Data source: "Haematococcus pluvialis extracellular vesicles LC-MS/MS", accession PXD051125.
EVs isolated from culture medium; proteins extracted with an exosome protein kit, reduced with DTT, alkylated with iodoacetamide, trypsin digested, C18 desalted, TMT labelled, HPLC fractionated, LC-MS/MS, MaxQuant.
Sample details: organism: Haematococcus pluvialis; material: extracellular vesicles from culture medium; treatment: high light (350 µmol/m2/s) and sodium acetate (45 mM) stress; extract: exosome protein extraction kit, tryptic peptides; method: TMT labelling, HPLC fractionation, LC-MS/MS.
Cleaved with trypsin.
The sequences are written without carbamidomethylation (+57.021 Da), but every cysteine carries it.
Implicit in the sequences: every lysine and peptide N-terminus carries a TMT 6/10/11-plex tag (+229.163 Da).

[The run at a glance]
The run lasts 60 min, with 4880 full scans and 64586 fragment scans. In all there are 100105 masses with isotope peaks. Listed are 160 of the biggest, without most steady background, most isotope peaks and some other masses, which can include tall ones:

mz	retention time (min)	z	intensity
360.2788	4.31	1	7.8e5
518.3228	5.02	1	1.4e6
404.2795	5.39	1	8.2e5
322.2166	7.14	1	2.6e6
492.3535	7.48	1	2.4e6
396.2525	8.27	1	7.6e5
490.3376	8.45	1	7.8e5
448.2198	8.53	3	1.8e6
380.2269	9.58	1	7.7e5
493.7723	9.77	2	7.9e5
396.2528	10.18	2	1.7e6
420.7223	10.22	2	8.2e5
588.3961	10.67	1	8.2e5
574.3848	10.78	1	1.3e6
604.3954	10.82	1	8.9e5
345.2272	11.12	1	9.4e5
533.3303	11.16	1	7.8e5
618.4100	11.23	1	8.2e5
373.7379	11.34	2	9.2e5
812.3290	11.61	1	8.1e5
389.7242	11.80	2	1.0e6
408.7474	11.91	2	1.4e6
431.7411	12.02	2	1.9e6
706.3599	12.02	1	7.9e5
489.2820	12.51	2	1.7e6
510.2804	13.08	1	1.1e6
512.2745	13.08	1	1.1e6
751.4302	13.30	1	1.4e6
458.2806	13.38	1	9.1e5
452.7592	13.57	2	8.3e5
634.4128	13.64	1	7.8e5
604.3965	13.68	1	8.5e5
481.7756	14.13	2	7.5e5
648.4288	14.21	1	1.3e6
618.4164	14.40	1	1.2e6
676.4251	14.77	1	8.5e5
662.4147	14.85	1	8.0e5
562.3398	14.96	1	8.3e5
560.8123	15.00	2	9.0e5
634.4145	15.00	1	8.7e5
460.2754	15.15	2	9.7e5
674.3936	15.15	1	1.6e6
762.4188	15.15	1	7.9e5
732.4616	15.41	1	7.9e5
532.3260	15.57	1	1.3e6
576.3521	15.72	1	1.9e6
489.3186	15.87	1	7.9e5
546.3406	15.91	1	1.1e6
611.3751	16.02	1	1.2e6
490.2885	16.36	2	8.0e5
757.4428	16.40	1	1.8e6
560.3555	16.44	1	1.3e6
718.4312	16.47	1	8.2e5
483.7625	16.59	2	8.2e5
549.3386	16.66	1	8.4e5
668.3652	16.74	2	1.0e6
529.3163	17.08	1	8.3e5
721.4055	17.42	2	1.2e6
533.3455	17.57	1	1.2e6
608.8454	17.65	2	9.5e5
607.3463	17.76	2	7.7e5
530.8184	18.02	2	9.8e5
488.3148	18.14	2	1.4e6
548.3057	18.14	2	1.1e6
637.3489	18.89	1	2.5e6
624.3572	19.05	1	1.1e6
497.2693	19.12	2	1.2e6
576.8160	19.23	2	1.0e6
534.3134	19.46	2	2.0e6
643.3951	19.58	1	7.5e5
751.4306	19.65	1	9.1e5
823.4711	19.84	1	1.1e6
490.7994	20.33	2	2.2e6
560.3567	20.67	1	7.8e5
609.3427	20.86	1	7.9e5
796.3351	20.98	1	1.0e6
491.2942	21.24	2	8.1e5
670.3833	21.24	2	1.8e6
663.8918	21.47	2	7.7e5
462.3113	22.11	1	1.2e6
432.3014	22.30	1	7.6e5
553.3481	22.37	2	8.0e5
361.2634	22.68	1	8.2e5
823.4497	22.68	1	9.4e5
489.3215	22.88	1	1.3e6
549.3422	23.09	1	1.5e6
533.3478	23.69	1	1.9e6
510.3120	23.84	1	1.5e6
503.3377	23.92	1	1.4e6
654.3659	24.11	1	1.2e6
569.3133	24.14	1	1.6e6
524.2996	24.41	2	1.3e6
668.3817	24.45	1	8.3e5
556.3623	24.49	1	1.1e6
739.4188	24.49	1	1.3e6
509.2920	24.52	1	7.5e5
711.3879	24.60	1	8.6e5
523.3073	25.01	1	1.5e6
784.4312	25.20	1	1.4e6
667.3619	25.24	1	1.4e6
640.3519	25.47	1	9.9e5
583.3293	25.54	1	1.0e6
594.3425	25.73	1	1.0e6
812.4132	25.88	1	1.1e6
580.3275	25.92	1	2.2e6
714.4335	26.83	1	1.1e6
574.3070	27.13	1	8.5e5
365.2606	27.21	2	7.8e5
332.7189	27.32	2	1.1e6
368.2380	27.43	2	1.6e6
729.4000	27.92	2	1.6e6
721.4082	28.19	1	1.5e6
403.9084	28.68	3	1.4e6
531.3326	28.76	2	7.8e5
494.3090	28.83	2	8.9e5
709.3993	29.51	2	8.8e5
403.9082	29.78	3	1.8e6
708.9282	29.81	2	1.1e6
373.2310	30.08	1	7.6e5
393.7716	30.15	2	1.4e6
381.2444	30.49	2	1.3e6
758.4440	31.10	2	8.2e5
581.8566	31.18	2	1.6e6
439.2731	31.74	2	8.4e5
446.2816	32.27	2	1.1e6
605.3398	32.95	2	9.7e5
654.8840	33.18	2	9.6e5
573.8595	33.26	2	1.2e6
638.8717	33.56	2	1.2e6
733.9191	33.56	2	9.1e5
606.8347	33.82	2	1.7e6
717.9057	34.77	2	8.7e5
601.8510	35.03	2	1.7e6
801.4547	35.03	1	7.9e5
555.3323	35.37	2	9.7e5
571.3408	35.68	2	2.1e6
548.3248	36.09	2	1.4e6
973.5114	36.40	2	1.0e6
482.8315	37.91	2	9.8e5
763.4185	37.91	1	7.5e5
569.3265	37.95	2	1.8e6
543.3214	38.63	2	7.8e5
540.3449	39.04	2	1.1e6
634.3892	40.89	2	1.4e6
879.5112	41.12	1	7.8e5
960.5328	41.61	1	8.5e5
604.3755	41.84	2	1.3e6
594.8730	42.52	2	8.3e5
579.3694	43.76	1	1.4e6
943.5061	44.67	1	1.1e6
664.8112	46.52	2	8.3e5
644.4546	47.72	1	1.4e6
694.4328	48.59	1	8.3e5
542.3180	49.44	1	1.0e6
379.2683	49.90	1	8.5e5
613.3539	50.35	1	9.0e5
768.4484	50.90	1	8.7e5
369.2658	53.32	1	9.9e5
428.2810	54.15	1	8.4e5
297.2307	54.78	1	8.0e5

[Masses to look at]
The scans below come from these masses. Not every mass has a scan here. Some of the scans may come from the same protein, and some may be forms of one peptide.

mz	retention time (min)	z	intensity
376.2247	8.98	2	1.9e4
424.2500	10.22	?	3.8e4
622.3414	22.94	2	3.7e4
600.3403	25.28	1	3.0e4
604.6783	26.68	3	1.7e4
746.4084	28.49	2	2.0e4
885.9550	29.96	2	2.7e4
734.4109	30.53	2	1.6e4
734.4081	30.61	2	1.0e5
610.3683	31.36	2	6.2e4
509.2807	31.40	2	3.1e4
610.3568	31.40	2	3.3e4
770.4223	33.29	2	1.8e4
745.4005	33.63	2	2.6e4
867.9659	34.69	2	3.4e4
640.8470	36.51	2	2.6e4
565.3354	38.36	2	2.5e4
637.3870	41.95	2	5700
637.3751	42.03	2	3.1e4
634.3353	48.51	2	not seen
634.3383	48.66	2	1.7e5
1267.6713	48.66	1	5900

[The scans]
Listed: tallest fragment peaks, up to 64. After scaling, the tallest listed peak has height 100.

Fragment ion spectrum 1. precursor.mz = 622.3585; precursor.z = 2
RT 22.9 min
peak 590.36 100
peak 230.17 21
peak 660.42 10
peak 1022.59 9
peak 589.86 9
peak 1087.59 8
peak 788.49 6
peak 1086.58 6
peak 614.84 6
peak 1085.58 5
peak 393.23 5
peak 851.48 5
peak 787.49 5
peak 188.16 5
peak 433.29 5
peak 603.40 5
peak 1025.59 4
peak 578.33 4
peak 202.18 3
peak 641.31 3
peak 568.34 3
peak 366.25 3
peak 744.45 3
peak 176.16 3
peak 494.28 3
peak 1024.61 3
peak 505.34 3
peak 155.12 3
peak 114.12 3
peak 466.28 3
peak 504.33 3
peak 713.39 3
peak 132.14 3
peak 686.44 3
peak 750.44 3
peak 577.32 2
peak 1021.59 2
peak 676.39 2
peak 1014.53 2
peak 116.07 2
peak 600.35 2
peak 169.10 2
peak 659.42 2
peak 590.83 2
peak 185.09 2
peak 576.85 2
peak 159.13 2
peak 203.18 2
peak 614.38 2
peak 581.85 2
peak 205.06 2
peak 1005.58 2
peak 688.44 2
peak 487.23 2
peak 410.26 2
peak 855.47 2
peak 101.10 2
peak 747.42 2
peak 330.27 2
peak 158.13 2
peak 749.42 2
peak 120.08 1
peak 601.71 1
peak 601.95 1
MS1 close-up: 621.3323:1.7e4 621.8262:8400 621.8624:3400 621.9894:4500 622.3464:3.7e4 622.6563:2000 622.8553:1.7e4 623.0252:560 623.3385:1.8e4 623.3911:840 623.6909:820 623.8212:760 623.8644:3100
Peak identities: 230.17 -> cleaved tag, 393.23 -> b1, 433.29 -> y2, 466.28 -> a2, 494.28 -> b2, 504.33 -> y3, 577.32 -> b3-CH4SO, 590.36 -> precursor-CH4SO^2+, 603.40 -> y4, 641.31 -> b3, 676.39 -> b4-CH4SO, 747.42 -> b5-CH4SO, 750.44 -> y5, 851.48 -> y6
Sequences that fit:
1. YTM(ox)VAGK (confidence 90%)
From: beta-ketoacyl-[acyl-carrier-protein] synthase I (HaLaN_14083, A0A699Z792, Haematococcus lacustris)

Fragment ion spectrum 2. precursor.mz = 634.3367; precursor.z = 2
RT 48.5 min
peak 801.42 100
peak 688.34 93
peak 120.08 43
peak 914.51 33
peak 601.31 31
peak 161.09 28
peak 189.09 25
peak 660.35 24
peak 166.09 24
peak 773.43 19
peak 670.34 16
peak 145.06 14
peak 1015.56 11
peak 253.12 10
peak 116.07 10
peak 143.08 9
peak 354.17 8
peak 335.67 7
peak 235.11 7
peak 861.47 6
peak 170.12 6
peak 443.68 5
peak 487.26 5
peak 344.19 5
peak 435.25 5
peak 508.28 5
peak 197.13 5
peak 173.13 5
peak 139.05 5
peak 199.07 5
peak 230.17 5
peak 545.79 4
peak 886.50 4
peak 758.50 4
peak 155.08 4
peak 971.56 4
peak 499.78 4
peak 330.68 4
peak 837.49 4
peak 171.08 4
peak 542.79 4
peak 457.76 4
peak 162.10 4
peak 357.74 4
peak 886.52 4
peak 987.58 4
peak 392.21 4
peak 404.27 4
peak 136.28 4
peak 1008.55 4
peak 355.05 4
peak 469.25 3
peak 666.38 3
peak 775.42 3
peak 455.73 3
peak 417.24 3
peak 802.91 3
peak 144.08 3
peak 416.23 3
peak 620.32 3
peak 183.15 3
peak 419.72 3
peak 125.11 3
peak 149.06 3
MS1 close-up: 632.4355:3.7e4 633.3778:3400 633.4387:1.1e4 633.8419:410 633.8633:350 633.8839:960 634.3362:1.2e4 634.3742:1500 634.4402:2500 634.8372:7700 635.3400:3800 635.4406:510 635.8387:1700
Peak identities: 120.08 -> Imm-F, 161.09 -> int TS-CO, 166.09 -> y1, 171.08 -> int TS-H2O, 189.09 -> int TS, 235.11 -> y2-H2O, 253.12 -> y2, 354.17 -> y3, 416.23 -> b2, 469.25 -> b3-H2O, 487.26 -> b3, 601.31 -> b4, 660.35 -> a5, 670.34 -> b5-H2O, 688.34 -> b5, 773.43 -> a6, 801.42 -> b6, 886.52 -> a7, 914.51 -> b7, 1015.56 -> b8
Sequences that fit:
1. GEANSIITSF (confidence 99%)
From: Aconitate hydratase, mitochondrial (HaLaN_27844, A0A6A0A9G9, Haematococcus lacustris)

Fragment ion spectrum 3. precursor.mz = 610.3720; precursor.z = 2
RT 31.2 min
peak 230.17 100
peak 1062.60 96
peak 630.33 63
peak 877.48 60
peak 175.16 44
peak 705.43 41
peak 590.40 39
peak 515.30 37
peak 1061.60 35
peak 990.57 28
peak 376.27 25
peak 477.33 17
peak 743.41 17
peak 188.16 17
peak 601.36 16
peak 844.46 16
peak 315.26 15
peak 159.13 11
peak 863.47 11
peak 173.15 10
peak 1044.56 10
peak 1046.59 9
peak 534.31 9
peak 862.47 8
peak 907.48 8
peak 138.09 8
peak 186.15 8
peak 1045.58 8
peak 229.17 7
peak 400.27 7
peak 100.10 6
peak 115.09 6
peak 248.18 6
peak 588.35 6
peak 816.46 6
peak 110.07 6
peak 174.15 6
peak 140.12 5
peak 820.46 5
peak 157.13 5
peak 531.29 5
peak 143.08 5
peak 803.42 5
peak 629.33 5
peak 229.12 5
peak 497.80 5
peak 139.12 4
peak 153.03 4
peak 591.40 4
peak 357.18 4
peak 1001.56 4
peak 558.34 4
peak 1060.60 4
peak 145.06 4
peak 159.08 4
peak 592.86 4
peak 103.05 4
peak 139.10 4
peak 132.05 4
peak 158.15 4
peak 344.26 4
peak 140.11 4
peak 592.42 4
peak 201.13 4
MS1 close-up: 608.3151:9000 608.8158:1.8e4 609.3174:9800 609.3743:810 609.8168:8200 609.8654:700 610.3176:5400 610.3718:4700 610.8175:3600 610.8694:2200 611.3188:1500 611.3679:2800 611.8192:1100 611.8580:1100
Peak identities: 230.17 -> cleaved tag, 315.26 -> a1, 376.27 -> y1, 400.27 -> b2, 477.33 -> y2, 515.30 -> b3, 590.40 -> y3, 601.36 -> precursor-H2O^2+, 630.33 -> b4, 705.43 -> y4, 743.41 -> b5, 816.46 -> a6, 820.46 -> y5, 844.46 -> b6, 877.48 -> y6
Sequences that fit:
1. IGDDLTK (confidence 90%)
From: Uncharacterized protein (HaLaN_08439, A0A699ZB61, Haematococcus lacustris)

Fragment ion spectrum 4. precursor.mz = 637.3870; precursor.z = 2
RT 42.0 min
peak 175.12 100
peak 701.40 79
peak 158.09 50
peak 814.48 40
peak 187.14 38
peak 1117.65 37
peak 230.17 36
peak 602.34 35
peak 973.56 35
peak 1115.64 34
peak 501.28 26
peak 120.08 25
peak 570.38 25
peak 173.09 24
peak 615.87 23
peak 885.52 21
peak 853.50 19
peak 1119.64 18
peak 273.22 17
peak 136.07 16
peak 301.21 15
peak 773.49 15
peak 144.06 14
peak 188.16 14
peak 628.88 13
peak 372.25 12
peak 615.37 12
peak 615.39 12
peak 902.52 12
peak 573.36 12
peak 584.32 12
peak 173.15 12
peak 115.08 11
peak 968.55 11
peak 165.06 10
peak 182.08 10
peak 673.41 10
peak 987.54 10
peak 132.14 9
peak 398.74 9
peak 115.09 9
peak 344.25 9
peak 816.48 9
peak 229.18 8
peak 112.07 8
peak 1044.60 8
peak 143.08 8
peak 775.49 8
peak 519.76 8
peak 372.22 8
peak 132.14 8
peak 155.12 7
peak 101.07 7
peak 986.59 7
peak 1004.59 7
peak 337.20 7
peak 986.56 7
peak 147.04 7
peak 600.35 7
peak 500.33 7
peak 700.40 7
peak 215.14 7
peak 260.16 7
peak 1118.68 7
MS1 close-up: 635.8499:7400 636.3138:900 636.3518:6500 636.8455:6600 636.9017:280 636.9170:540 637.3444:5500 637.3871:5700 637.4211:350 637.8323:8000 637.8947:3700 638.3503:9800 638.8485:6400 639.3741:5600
Peak identities: 158.09 -> y1-NH3, 173.09 -> int AT, 175.12 -> y1, 187.14 -> int TL-CO, 215.14 -> int TL, 230.17 -> cleaved tag, 273.22 -> a1, 301.21 -> b1, 344.25 -> a2, 372.22 -> y3-NH3, 372.25 -> b2, 501.28 -> b3, 573.36 -> y5, 584.32 -> b4-H2O, 602.34 -> b4, 628.88 -> precursor-NH3^2+, 701.40 -> b5, 773.49 -> y7, 814.48 -> b6, 885.52 -> b7, 902.52 -> y8, 968.55 -> b8-H2O, 973.56 -> y9, 986.56 -> b8
Sequences that fit:
1. AAETVLATLR (confidence 99%)
From: Uncharacterized protein (HaLaN_18703, A0A699ZZ51, Haematococcus lacustris)

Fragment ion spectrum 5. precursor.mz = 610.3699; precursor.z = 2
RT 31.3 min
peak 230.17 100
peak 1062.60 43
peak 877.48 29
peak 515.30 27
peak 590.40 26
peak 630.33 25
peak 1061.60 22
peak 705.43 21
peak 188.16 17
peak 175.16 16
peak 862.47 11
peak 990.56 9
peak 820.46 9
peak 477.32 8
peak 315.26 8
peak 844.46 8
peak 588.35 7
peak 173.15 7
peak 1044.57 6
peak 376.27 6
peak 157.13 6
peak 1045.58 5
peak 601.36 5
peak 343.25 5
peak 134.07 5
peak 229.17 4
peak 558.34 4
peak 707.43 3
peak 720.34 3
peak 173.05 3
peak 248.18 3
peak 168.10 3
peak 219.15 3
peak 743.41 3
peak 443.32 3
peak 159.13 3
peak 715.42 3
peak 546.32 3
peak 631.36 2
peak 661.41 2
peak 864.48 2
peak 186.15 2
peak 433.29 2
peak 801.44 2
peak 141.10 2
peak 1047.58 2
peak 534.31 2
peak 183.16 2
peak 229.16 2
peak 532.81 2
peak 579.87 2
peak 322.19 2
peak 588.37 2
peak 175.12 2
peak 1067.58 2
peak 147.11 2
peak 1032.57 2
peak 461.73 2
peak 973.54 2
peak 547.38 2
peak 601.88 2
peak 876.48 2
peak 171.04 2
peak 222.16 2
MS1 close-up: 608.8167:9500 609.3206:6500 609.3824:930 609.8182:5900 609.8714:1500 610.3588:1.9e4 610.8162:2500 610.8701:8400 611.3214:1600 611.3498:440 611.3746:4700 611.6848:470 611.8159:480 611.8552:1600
Same precursor as scan 3 and at about the same time. The peaks in common include scan 3's b5, b6, y1, y2, y3, y4, y5 and y6.
Peak identities: 230.17 -> cleaved tag, 315.26 -> a1, 343.25 -> b1, 376.27 -> y1, 477.32 -> y2, 515.30 -> b3, 590.40 -> y3, 601.36 -> precursor-H2O^2+, 630.33 -> b4, 705.43 -> y4, 715.42 -> a5, 743.41 -> b5, 820.46 -> y5, 844.46 -> b6, 877.48 -> y6
Sequences that fit:
1. IGDDLTK (confidence 99%)
From: Uncharacterized protein (HaLaN_08439, A0A699ZB61, Haematococcus lacustris)

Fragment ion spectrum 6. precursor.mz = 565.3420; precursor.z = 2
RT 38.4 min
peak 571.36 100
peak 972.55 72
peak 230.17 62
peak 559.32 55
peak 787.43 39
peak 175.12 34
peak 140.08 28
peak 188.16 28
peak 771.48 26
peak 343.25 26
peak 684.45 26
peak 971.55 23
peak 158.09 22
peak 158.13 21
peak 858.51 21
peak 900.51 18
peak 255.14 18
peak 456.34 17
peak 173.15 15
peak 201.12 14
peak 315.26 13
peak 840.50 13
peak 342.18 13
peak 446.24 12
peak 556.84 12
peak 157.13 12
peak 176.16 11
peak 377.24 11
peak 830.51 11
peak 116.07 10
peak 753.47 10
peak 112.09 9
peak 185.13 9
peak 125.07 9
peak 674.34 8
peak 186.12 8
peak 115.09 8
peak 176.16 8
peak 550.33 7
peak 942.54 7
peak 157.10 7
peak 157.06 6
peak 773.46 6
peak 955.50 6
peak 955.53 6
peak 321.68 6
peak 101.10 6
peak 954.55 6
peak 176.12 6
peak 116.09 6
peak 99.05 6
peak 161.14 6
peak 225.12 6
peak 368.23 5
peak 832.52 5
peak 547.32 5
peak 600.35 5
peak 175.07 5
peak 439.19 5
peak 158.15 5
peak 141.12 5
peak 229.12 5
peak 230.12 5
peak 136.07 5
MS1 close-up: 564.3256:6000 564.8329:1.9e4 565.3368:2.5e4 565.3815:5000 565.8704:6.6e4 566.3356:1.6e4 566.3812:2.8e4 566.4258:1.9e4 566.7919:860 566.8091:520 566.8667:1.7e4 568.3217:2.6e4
Peak identities: 112.09 -> Imm-R-NH3, 157.06 -> int SS-H2O, 158.09 -> y1-NH3, 175.07 -> int SS, 175.12 -> y1, 230.17 -> cleaved tag, 255.14 -> y2-NH3, 315.26 -> a1, 342.18 -> y3-NH3, 343.25 -> b1, 446.24 -> y4, 456.34 -> b2, 559.32 -> y5, 571.36 -> b3, 674.34 -> y6, 684.45 -> b4, 753.47 -> b5-H2O, 771.48 -> b5, 787.43 -> y7, 830.51 -> a6, 840.50 -> b6-H2O, 858.51 -> b6
Sequences that fit:
1. ILDLSSPR (confidence 99%)
From: Ubiquitin thioesterase OTU (HaLaN_12722, A0A699Z1D4, Haematococcus lacustris)

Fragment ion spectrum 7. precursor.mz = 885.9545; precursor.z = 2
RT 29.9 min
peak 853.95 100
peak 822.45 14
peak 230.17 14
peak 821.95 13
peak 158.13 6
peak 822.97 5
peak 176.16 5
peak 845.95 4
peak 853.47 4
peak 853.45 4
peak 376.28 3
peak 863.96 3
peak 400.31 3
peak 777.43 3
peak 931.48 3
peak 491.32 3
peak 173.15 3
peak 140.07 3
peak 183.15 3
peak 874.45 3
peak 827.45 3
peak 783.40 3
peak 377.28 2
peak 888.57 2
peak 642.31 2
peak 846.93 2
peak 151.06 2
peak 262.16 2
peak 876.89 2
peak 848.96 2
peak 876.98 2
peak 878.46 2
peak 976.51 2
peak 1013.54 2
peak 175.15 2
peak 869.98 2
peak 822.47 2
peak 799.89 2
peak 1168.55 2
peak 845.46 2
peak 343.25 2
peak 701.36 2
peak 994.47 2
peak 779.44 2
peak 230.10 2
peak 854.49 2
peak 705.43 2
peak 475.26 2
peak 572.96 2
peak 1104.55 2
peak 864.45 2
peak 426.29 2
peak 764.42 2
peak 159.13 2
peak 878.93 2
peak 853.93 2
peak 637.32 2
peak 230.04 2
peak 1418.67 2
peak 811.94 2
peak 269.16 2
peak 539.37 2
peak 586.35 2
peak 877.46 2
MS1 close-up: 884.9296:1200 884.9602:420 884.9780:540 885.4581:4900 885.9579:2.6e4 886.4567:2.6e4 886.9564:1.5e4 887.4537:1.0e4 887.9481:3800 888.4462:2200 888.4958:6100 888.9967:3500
Peak identities: none made
Sequences that fit: no reliable match

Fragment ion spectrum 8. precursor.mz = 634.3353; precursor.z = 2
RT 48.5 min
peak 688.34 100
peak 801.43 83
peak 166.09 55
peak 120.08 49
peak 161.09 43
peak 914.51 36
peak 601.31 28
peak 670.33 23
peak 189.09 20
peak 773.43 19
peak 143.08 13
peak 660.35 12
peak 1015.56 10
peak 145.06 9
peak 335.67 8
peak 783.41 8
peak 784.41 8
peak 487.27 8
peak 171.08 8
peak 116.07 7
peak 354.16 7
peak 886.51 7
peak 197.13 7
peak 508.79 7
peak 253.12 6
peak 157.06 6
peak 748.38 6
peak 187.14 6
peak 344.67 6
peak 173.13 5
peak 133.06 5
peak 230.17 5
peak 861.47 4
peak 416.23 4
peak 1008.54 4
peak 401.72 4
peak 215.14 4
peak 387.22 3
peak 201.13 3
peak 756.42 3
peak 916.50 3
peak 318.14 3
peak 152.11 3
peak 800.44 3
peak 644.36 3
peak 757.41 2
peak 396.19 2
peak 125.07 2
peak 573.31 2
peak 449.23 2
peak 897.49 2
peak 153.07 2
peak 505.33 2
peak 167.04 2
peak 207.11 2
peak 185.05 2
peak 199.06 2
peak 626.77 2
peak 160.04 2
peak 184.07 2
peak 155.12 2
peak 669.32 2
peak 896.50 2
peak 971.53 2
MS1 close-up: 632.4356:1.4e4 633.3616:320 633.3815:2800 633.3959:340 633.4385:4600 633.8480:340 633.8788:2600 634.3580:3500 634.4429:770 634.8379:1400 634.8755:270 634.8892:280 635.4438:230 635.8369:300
Same precursor as scan 2 and at about the same time. Recurring here: that scan's b4, b5, b6, b7, b8, y1, y2 and y3.
Peak identities: 120.08 -> Imm-F, 161.09 -> int TS-CO, 166.09 -> y1, 171.08 -> int TS-H2O, 187.14 -> int IT-CO, 189.09 -> int TS, 197.13 -> int IT-H2O, 215.14 -> int IT, 230.17 -> cleaved tag, 253.12 -> y2, 354.16 -> y3, 416.23 -> b2, 487.27 -> b3, 601.31 -> b4, 660.35 -> a5, 670.33 -> b5-H2O, 688.34 -> b5, 773.43 -> a6, 783.41 -> b6-H2O, 784.41 -> b6-NH3, 801.43 -> b6, 886.51 -> a7, 896.50 -> b7-H2O, 897.49 -> b7-NH3, 914.51 -> b7, 1015.56 -> b8
Sequences that fit:
1. GEANSIITSF (confidence 99%)
From: Aconitate hydratase, mitochondrial (HaLaN_27844, A0A6A0A9G9, Haematococcus lacustris)

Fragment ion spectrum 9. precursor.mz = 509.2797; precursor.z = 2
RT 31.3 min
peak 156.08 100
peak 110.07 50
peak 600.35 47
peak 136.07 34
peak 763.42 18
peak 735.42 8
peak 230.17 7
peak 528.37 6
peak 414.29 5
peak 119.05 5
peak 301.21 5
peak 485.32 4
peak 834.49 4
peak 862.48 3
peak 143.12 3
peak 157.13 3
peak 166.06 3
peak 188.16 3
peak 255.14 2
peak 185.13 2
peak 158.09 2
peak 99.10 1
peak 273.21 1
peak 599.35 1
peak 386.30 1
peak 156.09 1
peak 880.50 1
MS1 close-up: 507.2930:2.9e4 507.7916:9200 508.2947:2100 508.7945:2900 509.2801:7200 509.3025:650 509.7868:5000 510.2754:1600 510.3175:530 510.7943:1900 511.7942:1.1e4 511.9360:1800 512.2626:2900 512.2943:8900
Peak identities: 110.07 -> Imm-H, 136.07 -> Imm-Y, 156.08 -> y1, 157.13 -> int LA-CO, 185.13 -> int LA, 230.17 -> cleaved tag, 255.14 -> y2, 273.21 -> a1, 301.21 -> b1, 386.30 -> a2, 414.29 -> b2, 485.32 -> b3, 600.35 -> b4, 735.42 -> a5, 763.42 -> b5, 834.49 -> a6, 862.48 -> b6
Sequences that fit:
1. ALADYVH (confidence 99%)
From: Alpha-galactosidase (HaLaN_09756, A0A699Z3G4, Haematococcus lacustris)

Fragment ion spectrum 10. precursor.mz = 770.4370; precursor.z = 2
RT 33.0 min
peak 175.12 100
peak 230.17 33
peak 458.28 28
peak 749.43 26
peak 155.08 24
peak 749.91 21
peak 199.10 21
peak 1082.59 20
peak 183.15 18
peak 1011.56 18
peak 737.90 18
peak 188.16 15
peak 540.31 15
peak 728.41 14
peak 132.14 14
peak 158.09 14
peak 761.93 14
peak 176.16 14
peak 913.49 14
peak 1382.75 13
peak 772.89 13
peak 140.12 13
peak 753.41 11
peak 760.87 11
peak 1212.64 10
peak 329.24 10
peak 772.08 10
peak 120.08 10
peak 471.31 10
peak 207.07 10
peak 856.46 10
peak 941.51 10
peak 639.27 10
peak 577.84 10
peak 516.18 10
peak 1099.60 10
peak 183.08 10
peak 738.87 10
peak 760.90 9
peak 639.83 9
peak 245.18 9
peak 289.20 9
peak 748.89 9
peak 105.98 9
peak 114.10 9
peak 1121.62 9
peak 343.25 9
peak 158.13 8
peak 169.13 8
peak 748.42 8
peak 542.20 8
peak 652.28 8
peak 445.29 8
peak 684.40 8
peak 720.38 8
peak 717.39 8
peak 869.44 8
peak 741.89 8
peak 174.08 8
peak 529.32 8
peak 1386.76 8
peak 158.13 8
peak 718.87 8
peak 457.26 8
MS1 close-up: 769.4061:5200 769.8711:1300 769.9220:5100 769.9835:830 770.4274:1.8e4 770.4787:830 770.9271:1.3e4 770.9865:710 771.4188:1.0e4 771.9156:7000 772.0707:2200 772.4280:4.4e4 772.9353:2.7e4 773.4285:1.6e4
Peak identities: 158.09 -> y1-NH3, 175.12 -> y1, 230.17 -> cleaved tag, 329.24 -> b1, 458.28 -> b2, 529.32 -> b3, 684.40 -> y6, 728.41 -> b5, 761.93 -> precursor-NH3^2+, 856.46 -> b6, 913.49 -> b7, 1011.56 -> y9, 1082.59 -> y10
Sequences that fit:
1. VEAAQQGPLELR (confidence 99%)
From: Uncharacterized protein (HaLaN_18703, A0A699ZZ51, Haematococcus lacustris)

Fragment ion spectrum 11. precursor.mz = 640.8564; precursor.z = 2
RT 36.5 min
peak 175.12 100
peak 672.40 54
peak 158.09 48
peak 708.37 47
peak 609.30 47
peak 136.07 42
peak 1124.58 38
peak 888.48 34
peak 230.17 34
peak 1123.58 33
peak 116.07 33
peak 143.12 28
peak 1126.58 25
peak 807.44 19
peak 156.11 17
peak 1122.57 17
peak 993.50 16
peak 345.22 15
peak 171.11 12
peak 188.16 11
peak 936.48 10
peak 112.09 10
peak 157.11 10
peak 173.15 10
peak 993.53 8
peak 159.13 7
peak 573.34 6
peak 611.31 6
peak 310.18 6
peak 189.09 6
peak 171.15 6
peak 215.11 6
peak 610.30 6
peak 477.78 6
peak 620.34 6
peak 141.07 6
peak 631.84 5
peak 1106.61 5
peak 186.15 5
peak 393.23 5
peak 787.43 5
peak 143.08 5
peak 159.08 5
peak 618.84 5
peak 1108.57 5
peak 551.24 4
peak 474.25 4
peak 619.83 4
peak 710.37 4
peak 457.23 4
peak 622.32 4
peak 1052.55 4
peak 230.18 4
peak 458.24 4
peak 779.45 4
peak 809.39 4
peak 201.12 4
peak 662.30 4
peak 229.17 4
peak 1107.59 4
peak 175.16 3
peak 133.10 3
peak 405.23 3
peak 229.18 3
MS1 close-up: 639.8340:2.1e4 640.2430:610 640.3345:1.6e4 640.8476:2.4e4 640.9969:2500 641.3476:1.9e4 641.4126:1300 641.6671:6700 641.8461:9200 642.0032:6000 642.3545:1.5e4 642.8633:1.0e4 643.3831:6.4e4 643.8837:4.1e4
Peak identities: 112.09 -> Imm-R-NH3, 136.07 -> Imm-Y, 143.12 -> int GL-CO, 157.11 -> y1-H2O, 158.09 -> y1-NH3, 171.11 -> int GL, 175.12 -> y1, 230.17 -> cleaved tag, 345.22 -> y3, 393.23 -> b1, 457.23 -> y4-NH3, 573.34 -> y5, 609.30 -> b3, 631.84 -> precursor-H2O^2+, 672.40 -> y6, 708.37 -> b4, 779.45 -> a5, 787.43 -> y7, 807.44 -> b5, 888.48 -> y8, 936.48 -> b6, 993.50 -> b7, 1106.61 -> b8
Sequences that fit:
1. YTDVVEGLR (confidence 99%)
From: NAD(P)-bd_dom domain-containing protein (HaLaN_21273, A0A699ZLV1, Haematococcus lacustris)

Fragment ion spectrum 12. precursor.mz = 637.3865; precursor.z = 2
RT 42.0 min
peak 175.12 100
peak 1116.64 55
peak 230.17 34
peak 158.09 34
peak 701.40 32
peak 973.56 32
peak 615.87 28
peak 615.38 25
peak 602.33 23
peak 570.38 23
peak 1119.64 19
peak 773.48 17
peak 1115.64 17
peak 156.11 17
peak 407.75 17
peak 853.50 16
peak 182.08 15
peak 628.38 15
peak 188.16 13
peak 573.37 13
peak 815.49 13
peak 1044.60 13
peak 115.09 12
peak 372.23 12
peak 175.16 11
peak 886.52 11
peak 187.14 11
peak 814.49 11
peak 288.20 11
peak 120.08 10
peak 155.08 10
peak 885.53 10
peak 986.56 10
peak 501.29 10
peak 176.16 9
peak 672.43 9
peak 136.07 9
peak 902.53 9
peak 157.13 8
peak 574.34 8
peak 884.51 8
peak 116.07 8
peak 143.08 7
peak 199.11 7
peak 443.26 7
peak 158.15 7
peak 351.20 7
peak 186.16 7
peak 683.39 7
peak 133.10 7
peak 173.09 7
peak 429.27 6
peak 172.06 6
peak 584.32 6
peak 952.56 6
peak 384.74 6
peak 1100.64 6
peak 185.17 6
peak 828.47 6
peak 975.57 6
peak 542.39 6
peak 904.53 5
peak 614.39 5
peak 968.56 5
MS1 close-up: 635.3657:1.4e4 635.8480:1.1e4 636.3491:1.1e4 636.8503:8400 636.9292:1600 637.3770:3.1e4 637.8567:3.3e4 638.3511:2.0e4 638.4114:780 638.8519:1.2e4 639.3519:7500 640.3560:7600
The same precursor as scan 4 and at about the same time. The peaks in common include scan 4's b6, b7, b8, y1, y5, y7, y8 and y9.
Peak identities: 155.08 -> int AT-H2O, 158.09 -> y1-NH3, 173.09 -> int AT, 175.12 -> y1, 230.17 -> cleaved tag, 288.20 -> y2, 372.23 -> y3-NH3, 443.26 -> y4-NH3, 501.29 -> b3, 573.37 -> y5, 574.34 -> a4, 584.32 -> b4-H2O, 602.33 -> b4, 628.38 -> precursor-H2O^2+, 672.43 -> y6, 683.39 -> b5-H2O, 701.40 -> b5, 773.48 -> y7, 814.49 -> b6, 884.51 -> y8-H2O, 885.53 -> b7, 902.53 -> y8, 968.56 -> b8-H2O, 973.56 -> y9, 986.56 -> b8
Sequences that fit:
1. AAETVLATLR (confidence 99%)
From: Uncharacterized protein (HaLaN_18703, A0A699ZZ51, Haematococcus lacustris)

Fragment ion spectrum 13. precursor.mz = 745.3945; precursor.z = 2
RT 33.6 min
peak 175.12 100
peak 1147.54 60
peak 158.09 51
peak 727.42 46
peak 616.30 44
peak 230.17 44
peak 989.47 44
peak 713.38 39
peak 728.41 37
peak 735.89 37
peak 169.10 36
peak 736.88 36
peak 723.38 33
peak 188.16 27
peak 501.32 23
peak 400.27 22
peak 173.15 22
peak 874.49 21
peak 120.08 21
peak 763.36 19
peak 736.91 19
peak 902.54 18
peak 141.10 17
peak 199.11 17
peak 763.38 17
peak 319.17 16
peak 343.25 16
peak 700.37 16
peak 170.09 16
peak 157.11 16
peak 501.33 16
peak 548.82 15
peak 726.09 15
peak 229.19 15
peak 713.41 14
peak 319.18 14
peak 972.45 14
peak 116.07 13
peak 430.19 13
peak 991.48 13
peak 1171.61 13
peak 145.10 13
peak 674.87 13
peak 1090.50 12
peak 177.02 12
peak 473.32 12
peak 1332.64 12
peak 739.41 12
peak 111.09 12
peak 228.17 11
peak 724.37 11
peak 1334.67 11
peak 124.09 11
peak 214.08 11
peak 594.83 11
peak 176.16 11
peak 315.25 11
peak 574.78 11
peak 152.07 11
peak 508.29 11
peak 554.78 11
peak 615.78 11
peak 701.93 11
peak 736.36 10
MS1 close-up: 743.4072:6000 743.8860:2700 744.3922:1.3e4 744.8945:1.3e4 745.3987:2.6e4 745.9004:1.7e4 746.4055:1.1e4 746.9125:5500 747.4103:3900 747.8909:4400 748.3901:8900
Peak identities: 141.10 -> int PA-CO, 157.11 -> y1-H2O, 158.09 -> y1-NH3, 169.10 -> int PA, 175.12 -> y1, 199.11 -> int TP, 230.17 -> cleaved tag, 319.17 -> y3, 343.25 -> b1, 400.27 -> b2, 473.32 -> a3, 501.33 -> b3, 616.30 -> y6, 727.42 -> b5, 736.88 -> precursor-NH3^2+, 763.36 -> y7, 874.49 -> b6, 972.45 -> y9-NH3, 989.47 -> y9, 1090.50 -> y10, 1147.54 -> y11, 1171.61 -> b9
Sequences that fit:
1. IGTPEFPAESGR (confidence 99%)
From: GST N-terminal domain-containing protein (HaLaN_01547, A0A699Y9M4, Haematococcus lacustris)

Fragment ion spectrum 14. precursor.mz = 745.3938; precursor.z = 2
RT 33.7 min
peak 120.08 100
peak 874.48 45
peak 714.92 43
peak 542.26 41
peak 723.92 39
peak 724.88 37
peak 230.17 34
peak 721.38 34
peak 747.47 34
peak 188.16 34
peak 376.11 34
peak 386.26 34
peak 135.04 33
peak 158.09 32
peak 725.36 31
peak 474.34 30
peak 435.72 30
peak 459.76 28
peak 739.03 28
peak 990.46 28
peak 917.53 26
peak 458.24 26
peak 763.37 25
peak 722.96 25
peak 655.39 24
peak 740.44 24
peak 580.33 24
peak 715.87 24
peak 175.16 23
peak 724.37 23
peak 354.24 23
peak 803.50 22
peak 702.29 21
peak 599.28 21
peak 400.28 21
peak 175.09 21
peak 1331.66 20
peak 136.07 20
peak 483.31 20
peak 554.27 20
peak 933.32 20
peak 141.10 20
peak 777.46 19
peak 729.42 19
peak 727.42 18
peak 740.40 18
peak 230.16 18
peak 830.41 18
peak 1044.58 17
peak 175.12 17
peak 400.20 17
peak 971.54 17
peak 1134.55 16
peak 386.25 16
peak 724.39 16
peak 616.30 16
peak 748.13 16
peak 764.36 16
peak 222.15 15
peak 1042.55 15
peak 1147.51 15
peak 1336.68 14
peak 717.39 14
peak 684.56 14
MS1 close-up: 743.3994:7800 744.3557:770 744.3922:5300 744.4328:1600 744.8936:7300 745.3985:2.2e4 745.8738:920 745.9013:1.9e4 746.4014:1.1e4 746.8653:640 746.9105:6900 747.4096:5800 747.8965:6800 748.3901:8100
Same precursor as scan 13 and at about the same time. Recurring here: that scan's b2, b5, b6, y1, y6 and y7.
Peak identities: 120.08 -> Imm-F, 158.09 -> y1-NH3, 175.12 -> y1, 230.17 -> cleaved tag, 400.28 -> b2, 483.31 -> b3-H2O, 542.26 -> int PEFPA, 599.28 -> y6-NH3, 616.30 -> y6, 727.42 -> b5, 763.37 -> y7, 874.48 -> b6, 971.54 -> b7
Sequences that fit:
1. IGTPEFPAESGR (confidence 90%)
From: GST N-terminal domain-containing protein (HaLaN_01547, A0A699Y9M4, Haematococcus lacustris)

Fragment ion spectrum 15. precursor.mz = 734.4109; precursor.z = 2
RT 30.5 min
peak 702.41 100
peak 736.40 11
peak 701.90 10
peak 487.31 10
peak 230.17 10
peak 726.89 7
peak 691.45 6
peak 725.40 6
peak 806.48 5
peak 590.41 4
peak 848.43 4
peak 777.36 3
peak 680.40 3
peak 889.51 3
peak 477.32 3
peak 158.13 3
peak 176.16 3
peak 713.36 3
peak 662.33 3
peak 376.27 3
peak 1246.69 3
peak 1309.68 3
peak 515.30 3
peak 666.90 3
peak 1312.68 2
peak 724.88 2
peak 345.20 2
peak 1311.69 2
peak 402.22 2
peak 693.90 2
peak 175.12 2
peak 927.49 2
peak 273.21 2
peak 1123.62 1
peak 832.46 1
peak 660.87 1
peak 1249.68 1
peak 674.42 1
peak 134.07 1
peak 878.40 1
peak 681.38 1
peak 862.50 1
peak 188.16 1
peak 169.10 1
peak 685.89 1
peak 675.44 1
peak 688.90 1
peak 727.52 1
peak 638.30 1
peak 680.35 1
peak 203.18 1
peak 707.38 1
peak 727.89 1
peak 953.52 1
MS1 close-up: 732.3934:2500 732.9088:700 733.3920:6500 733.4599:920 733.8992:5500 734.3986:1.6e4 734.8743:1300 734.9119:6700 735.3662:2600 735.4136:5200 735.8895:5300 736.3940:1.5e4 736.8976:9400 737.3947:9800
Peak identities: 230.17 -> cleaved tag, 345.20 -> b1, 376.27 -> y1, 402.22 -> b2, 477.32 -> y2, 487.31 -> a3, 515.30 -> b3, 590.41 -> y3, 662.33 -> b4, 674.42 -> y4-NH3, 691.45 -> y4, 702.41 -> precursor-CH4SO^2+, 713.36 -> b5-CH4SO, 725.40 -> precursor-H2O^2+, 777.36 -> b5, 806.48 -> y5, 878.40 -> b6, 889.51 -> y6-CH4SO, 927.49 -> b7-CH4SO, 953.52 -> y6, 1123.62 -> y8
Sequences that fit:
1. DGIM(ox)DTLTK (confidence 99%)
From: Aconitate hydratase, mitochondrial (HaLaN_27844, A0A6A0A9G9, Haematococcus lacustris)

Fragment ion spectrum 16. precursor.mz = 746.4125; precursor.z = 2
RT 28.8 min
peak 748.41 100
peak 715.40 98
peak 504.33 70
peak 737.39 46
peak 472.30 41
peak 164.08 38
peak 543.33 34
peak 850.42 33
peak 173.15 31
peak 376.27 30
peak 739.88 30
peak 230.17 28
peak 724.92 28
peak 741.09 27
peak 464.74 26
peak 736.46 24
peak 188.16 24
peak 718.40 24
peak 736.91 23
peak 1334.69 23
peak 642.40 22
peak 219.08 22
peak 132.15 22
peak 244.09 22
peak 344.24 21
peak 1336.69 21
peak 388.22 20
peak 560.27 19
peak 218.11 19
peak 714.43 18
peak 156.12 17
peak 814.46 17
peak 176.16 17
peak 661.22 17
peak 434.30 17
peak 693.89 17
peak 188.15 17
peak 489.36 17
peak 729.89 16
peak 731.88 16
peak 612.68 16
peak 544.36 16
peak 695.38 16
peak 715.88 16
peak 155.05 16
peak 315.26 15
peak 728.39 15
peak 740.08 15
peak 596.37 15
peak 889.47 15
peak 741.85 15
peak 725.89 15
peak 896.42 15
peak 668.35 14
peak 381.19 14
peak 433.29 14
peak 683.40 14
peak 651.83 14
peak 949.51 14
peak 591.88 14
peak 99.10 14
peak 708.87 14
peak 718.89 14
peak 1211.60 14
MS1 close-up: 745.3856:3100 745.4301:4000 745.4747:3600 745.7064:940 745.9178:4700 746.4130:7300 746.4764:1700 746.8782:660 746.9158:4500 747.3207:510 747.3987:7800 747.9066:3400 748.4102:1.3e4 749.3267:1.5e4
Peak identities: 230.17 -> cleaved tag, 376.27 -> y1, 472.30 -> b2, 504.33 -> y2, 543.33 -> b3, 642.40 -> b4, 850.42 -> y5
Sequences that fit:
1. LEAVCADQK (confidence 99%)
From: C2 NT-type domain-containing protein (HaLaN_14835, A0A699ZQA9, Haematococcus lacustris)

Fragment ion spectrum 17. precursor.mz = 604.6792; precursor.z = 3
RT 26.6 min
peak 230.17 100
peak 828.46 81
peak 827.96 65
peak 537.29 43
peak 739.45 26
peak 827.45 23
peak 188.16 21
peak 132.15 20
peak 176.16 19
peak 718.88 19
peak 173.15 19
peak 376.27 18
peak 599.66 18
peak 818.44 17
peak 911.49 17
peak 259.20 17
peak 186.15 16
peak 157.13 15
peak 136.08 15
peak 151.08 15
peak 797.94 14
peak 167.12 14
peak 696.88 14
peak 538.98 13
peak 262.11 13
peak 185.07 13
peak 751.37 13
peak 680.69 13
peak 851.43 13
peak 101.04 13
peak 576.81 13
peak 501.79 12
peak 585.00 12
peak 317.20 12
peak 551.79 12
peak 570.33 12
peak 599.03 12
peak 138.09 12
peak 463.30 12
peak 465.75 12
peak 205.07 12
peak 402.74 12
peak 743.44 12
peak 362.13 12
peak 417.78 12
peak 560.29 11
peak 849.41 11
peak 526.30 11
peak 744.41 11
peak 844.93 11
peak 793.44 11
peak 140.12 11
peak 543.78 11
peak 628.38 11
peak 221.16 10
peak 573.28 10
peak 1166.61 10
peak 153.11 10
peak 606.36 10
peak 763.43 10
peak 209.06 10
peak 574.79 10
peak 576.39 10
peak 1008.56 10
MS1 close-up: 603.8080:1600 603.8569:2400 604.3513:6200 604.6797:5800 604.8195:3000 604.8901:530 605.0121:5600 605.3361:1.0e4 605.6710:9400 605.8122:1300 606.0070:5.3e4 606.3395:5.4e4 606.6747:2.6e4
Peak identities: 230.17 -> cleaved tag, 259.20 -> a1, 376.27 -> y1, 402.74 -> b3^2+, 463.30 -> y2, 537.29 -> b6^2+, 576.39 -> y3, 718.88 -> b9^2+, 739.45 -> y4, 763.43 -> y9^2+, 911.49 -> y6, 1008.56 -> y7
Sequences that fit:
1. GCKPGDYISK (confidence 99%)
From: Alpha-galactosidase (HaLaN_09756, A0A699Z3G4, Haematococcus lacustris)

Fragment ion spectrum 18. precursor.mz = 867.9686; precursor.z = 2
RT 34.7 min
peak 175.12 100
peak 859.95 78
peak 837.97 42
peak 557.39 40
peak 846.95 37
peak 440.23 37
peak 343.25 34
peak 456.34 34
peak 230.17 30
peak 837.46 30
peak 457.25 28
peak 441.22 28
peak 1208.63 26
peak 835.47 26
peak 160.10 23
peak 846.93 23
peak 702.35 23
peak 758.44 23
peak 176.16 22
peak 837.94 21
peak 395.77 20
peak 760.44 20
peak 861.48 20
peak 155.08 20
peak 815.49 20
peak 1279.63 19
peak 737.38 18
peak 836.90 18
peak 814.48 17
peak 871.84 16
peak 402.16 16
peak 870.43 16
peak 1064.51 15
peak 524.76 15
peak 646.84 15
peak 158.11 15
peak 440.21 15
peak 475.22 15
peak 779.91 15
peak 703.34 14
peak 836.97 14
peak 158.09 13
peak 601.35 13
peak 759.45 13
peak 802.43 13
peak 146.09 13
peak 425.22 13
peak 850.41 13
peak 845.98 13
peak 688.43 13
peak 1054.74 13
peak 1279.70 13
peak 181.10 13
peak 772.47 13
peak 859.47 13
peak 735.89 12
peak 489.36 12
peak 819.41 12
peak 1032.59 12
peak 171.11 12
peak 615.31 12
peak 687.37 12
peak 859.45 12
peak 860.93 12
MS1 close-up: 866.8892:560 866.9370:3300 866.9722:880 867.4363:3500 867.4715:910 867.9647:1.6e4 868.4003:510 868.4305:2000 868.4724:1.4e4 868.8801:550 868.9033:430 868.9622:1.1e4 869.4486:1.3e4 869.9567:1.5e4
Peak identities: 175.12 -> y1, 230.17 -> cleaved tag, 343.25 -> b1, 440.23 -> y4-NH3, 456.34 -> b2, 457.25 -> y4, 557.39 -> b3, 615.31 -> y6, 702.35 -> y7, 772.47 -> b5, 859.45 -> precursor-NH3^2+, 1064.51 -> y10
Sequences that fit:
1. LITNTFNSSAPGQR (confidence 99%)
From: Uncharacterized protein (HaLaN_08841, A0A699YTA4, Haematococcus lacustris)

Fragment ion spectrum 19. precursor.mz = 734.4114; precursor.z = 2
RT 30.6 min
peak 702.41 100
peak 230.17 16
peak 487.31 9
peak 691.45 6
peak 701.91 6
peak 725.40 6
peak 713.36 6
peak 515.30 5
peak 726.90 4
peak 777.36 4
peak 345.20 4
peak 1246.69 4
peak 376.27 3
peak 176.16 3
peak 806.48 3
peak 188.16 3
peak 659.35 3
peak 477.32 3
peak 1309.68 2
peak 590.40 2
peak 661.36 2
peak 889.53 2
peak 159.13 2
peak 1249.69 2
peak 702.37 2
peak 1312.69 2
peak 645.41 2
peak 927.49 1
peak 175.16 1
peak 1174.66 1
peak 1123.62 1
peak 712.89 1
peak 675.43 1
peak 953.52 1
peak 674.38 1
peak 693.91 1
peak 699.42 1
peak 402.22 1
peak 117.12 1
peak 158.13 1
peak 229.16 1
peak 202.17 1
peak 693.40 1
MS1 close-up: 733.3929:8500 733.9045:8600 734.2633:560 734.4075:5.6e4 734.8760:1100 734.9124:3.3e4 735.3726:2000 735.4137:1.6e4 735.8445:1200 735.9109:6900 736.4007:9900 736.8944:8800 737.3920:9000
Same precursor as scan 15 and at about the same time. Recurring here: that scan's b5, y1, y2, y3, y4, y5, y6 and y8.
Peak identities: 230.17 -> cleaved tag, 345.20 -> b1, 376.27 -> y1, 402.22 -> b2, 477.32 -> y2, 487.31 -> a3, 515.30 -> b3, 590.40 -> y3, 691.45 -> y4, 702.41 -> precursor-CH4SO^2+, 713.36 -> b5-CH4SO, 725.40 -> precursor-H2O^2+, 777.36 -> b5, 806.48 -> y5, 953.52 -> y6, 1123.62 -> y8
Sequences that fit:
1. DGIM(ox)DTLTK (confidence 99%)
From: Aconitate hydratase, mitochondrial (HaLaN_27844, A0A6A0A9G9, Haematococcus lacustris)

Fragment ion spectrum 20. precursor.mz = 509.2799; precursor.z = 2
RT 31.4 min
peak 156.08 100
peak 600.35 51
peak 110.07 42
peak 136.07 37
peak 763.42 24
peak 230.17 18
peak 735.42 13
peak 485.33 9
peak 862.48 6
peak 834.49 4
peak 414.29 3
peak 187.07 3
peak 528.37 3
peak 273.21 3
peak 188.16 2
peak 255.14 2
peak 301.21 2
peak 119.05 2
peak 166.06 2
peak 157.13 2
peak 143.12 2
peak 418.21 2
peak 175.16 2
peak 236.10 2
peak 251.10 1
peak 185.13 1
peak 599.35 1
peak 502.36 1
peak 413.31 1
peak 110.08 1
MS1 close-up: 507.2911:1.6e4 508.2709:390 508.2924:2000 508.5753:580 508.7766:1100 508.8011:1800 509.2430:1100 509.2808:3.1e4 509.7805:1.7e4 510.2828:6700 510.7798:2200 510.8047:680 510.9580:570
Same precursor as scan 9 and at about the same time. Recurring here: that scan's b1, b2, b3, b4, b5, b6, y1 and y2.
Peak identities: 110.07 -> Imm-H, 136.07 -> Imm-Y, 156.08 -> y1, 157.13 -> int LA-CO, 185.13 -> int LA, 187.07 -> int AD, 230.17 -> cleaved tag, 255.14 -> y2, 273.21 -> a1, 301.21 -> b1, 414.29 -> b2, 418.21 -> y3, 485.33 -> b3, 600.35 -> b4, 735.42 -> a5, 763.42 -> b5, 834.49 -> a6, 862.48 -> b6
Sequences that fit:
1. ALADYVH (confidence 99%)
From: Alpha-galactosidase (HaLaN_09756, A0A699Z3G4, Haematococcus lacustris)

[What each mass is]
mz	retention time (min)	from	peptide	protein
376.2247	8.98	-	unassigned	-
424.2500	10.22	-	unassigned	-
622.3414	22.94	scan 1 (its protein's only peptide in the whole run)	YTM(ox)VAGK	beta-ketoacyl-[acyl-carrier-protein] synthase I (A0A699Z792) (rests on one peptide)
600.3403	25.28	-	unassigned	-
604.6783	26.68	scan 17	GCKPGDYISK	Alpha-galactosidase (A0A699Z3G4)
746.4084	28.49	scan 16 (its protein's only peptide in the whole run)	LEAVCADQK	C2 NT-type domain-containing protein (A0A699ZQA9) (rests on one peptide)
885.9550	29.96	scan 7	unassigned	-
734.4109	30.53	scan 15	DGIM(ox)DTLTK	Aconitate hydratase, mitochondrial (A0A6A0A9G9)
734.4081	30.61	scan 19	DGIM(ox)DTLTK	Aconitate hydratase, mitochondrial (A0A6A0A9G9)
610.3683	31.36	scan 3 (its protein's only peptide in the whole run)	IGDDLTK	Uncharacterized protein (A0A699ZB61) (rests on one peptide)
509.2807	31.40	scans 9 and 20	ALADYVH	Alpha-galactosidase (A0A699Z3G4)
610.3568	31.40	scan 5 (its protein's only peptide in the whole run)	IGDDLTK	Uncharacterized protein (A0A699ZB61) (rests on one peptide)
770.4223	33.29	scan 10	VEAAQQGPLELR	Uncharacterized protein (A0A699ZZ51)
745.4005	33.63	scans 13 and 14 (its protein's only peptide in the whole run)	IGTPEFPAESGR	GST N-terminal domain-containing protein (A0A699Y9M4) (rests on one peptide)
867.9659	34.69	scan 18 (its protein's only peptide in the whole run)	LITNTFNSSAPGQR	Uncharacterized protein (A0A699YTA4) (rests on one peptide)
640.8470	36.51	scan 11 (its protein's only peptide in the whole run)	YTDVVEGLR	NAD(P)-bd_dom domain-containing protein (A0A699ZLV1) (rests on one peptide)
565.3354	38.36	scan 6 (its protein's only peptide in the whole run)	ILDLSSPR	Ubiquitin thioesterase OTU (A0A699Z1D4) (rests on one peptide)
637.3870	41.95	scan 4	AAETVLATLR	Uncharacterized protein (A0A699ZZ51)
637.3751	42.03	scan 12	AAETVLATLR	Uncharacterized protein (A0A699ZZ51)
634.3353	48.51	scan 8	GEANSIITSF	Aconitate hydratase, mitochondrial (A0A6A0A9G9)
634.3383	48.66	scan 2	GEANSIITSF	Aconitate hydratase, mitochondrial (A0A6A0A9G9)
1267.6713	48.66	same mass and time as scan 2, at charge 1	GEANSIITSF	Aconitate hydratase, mitochondrial (A0A6A0A9G9)

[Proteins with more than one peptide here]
- Scans 2, 8, 15 and 19: 2 peptides of Aconitate hydratase, mitochondrial (HaLaN_27844, A0A6A0A9G9, Haematococcus lacustris). These scans cover residues 38-46 and 71-80 of its 211 residues.
- Scans 4, 10 and 12: 2 peptides of Uncharacterized protein (HaLaN_18703, A0A699ZZ51, Haematococcus lacustris). These scans cover residues 23-32 and 227-238 of its 481 residues.
- Scans 9, 17 and 20: 2 peptides of Alpha-galactosidase (HaLaN_09756, A0A699Z3G4, Haematococcus lacustris). These scans cover residues 43-49 and 218-227 of its 234 residues.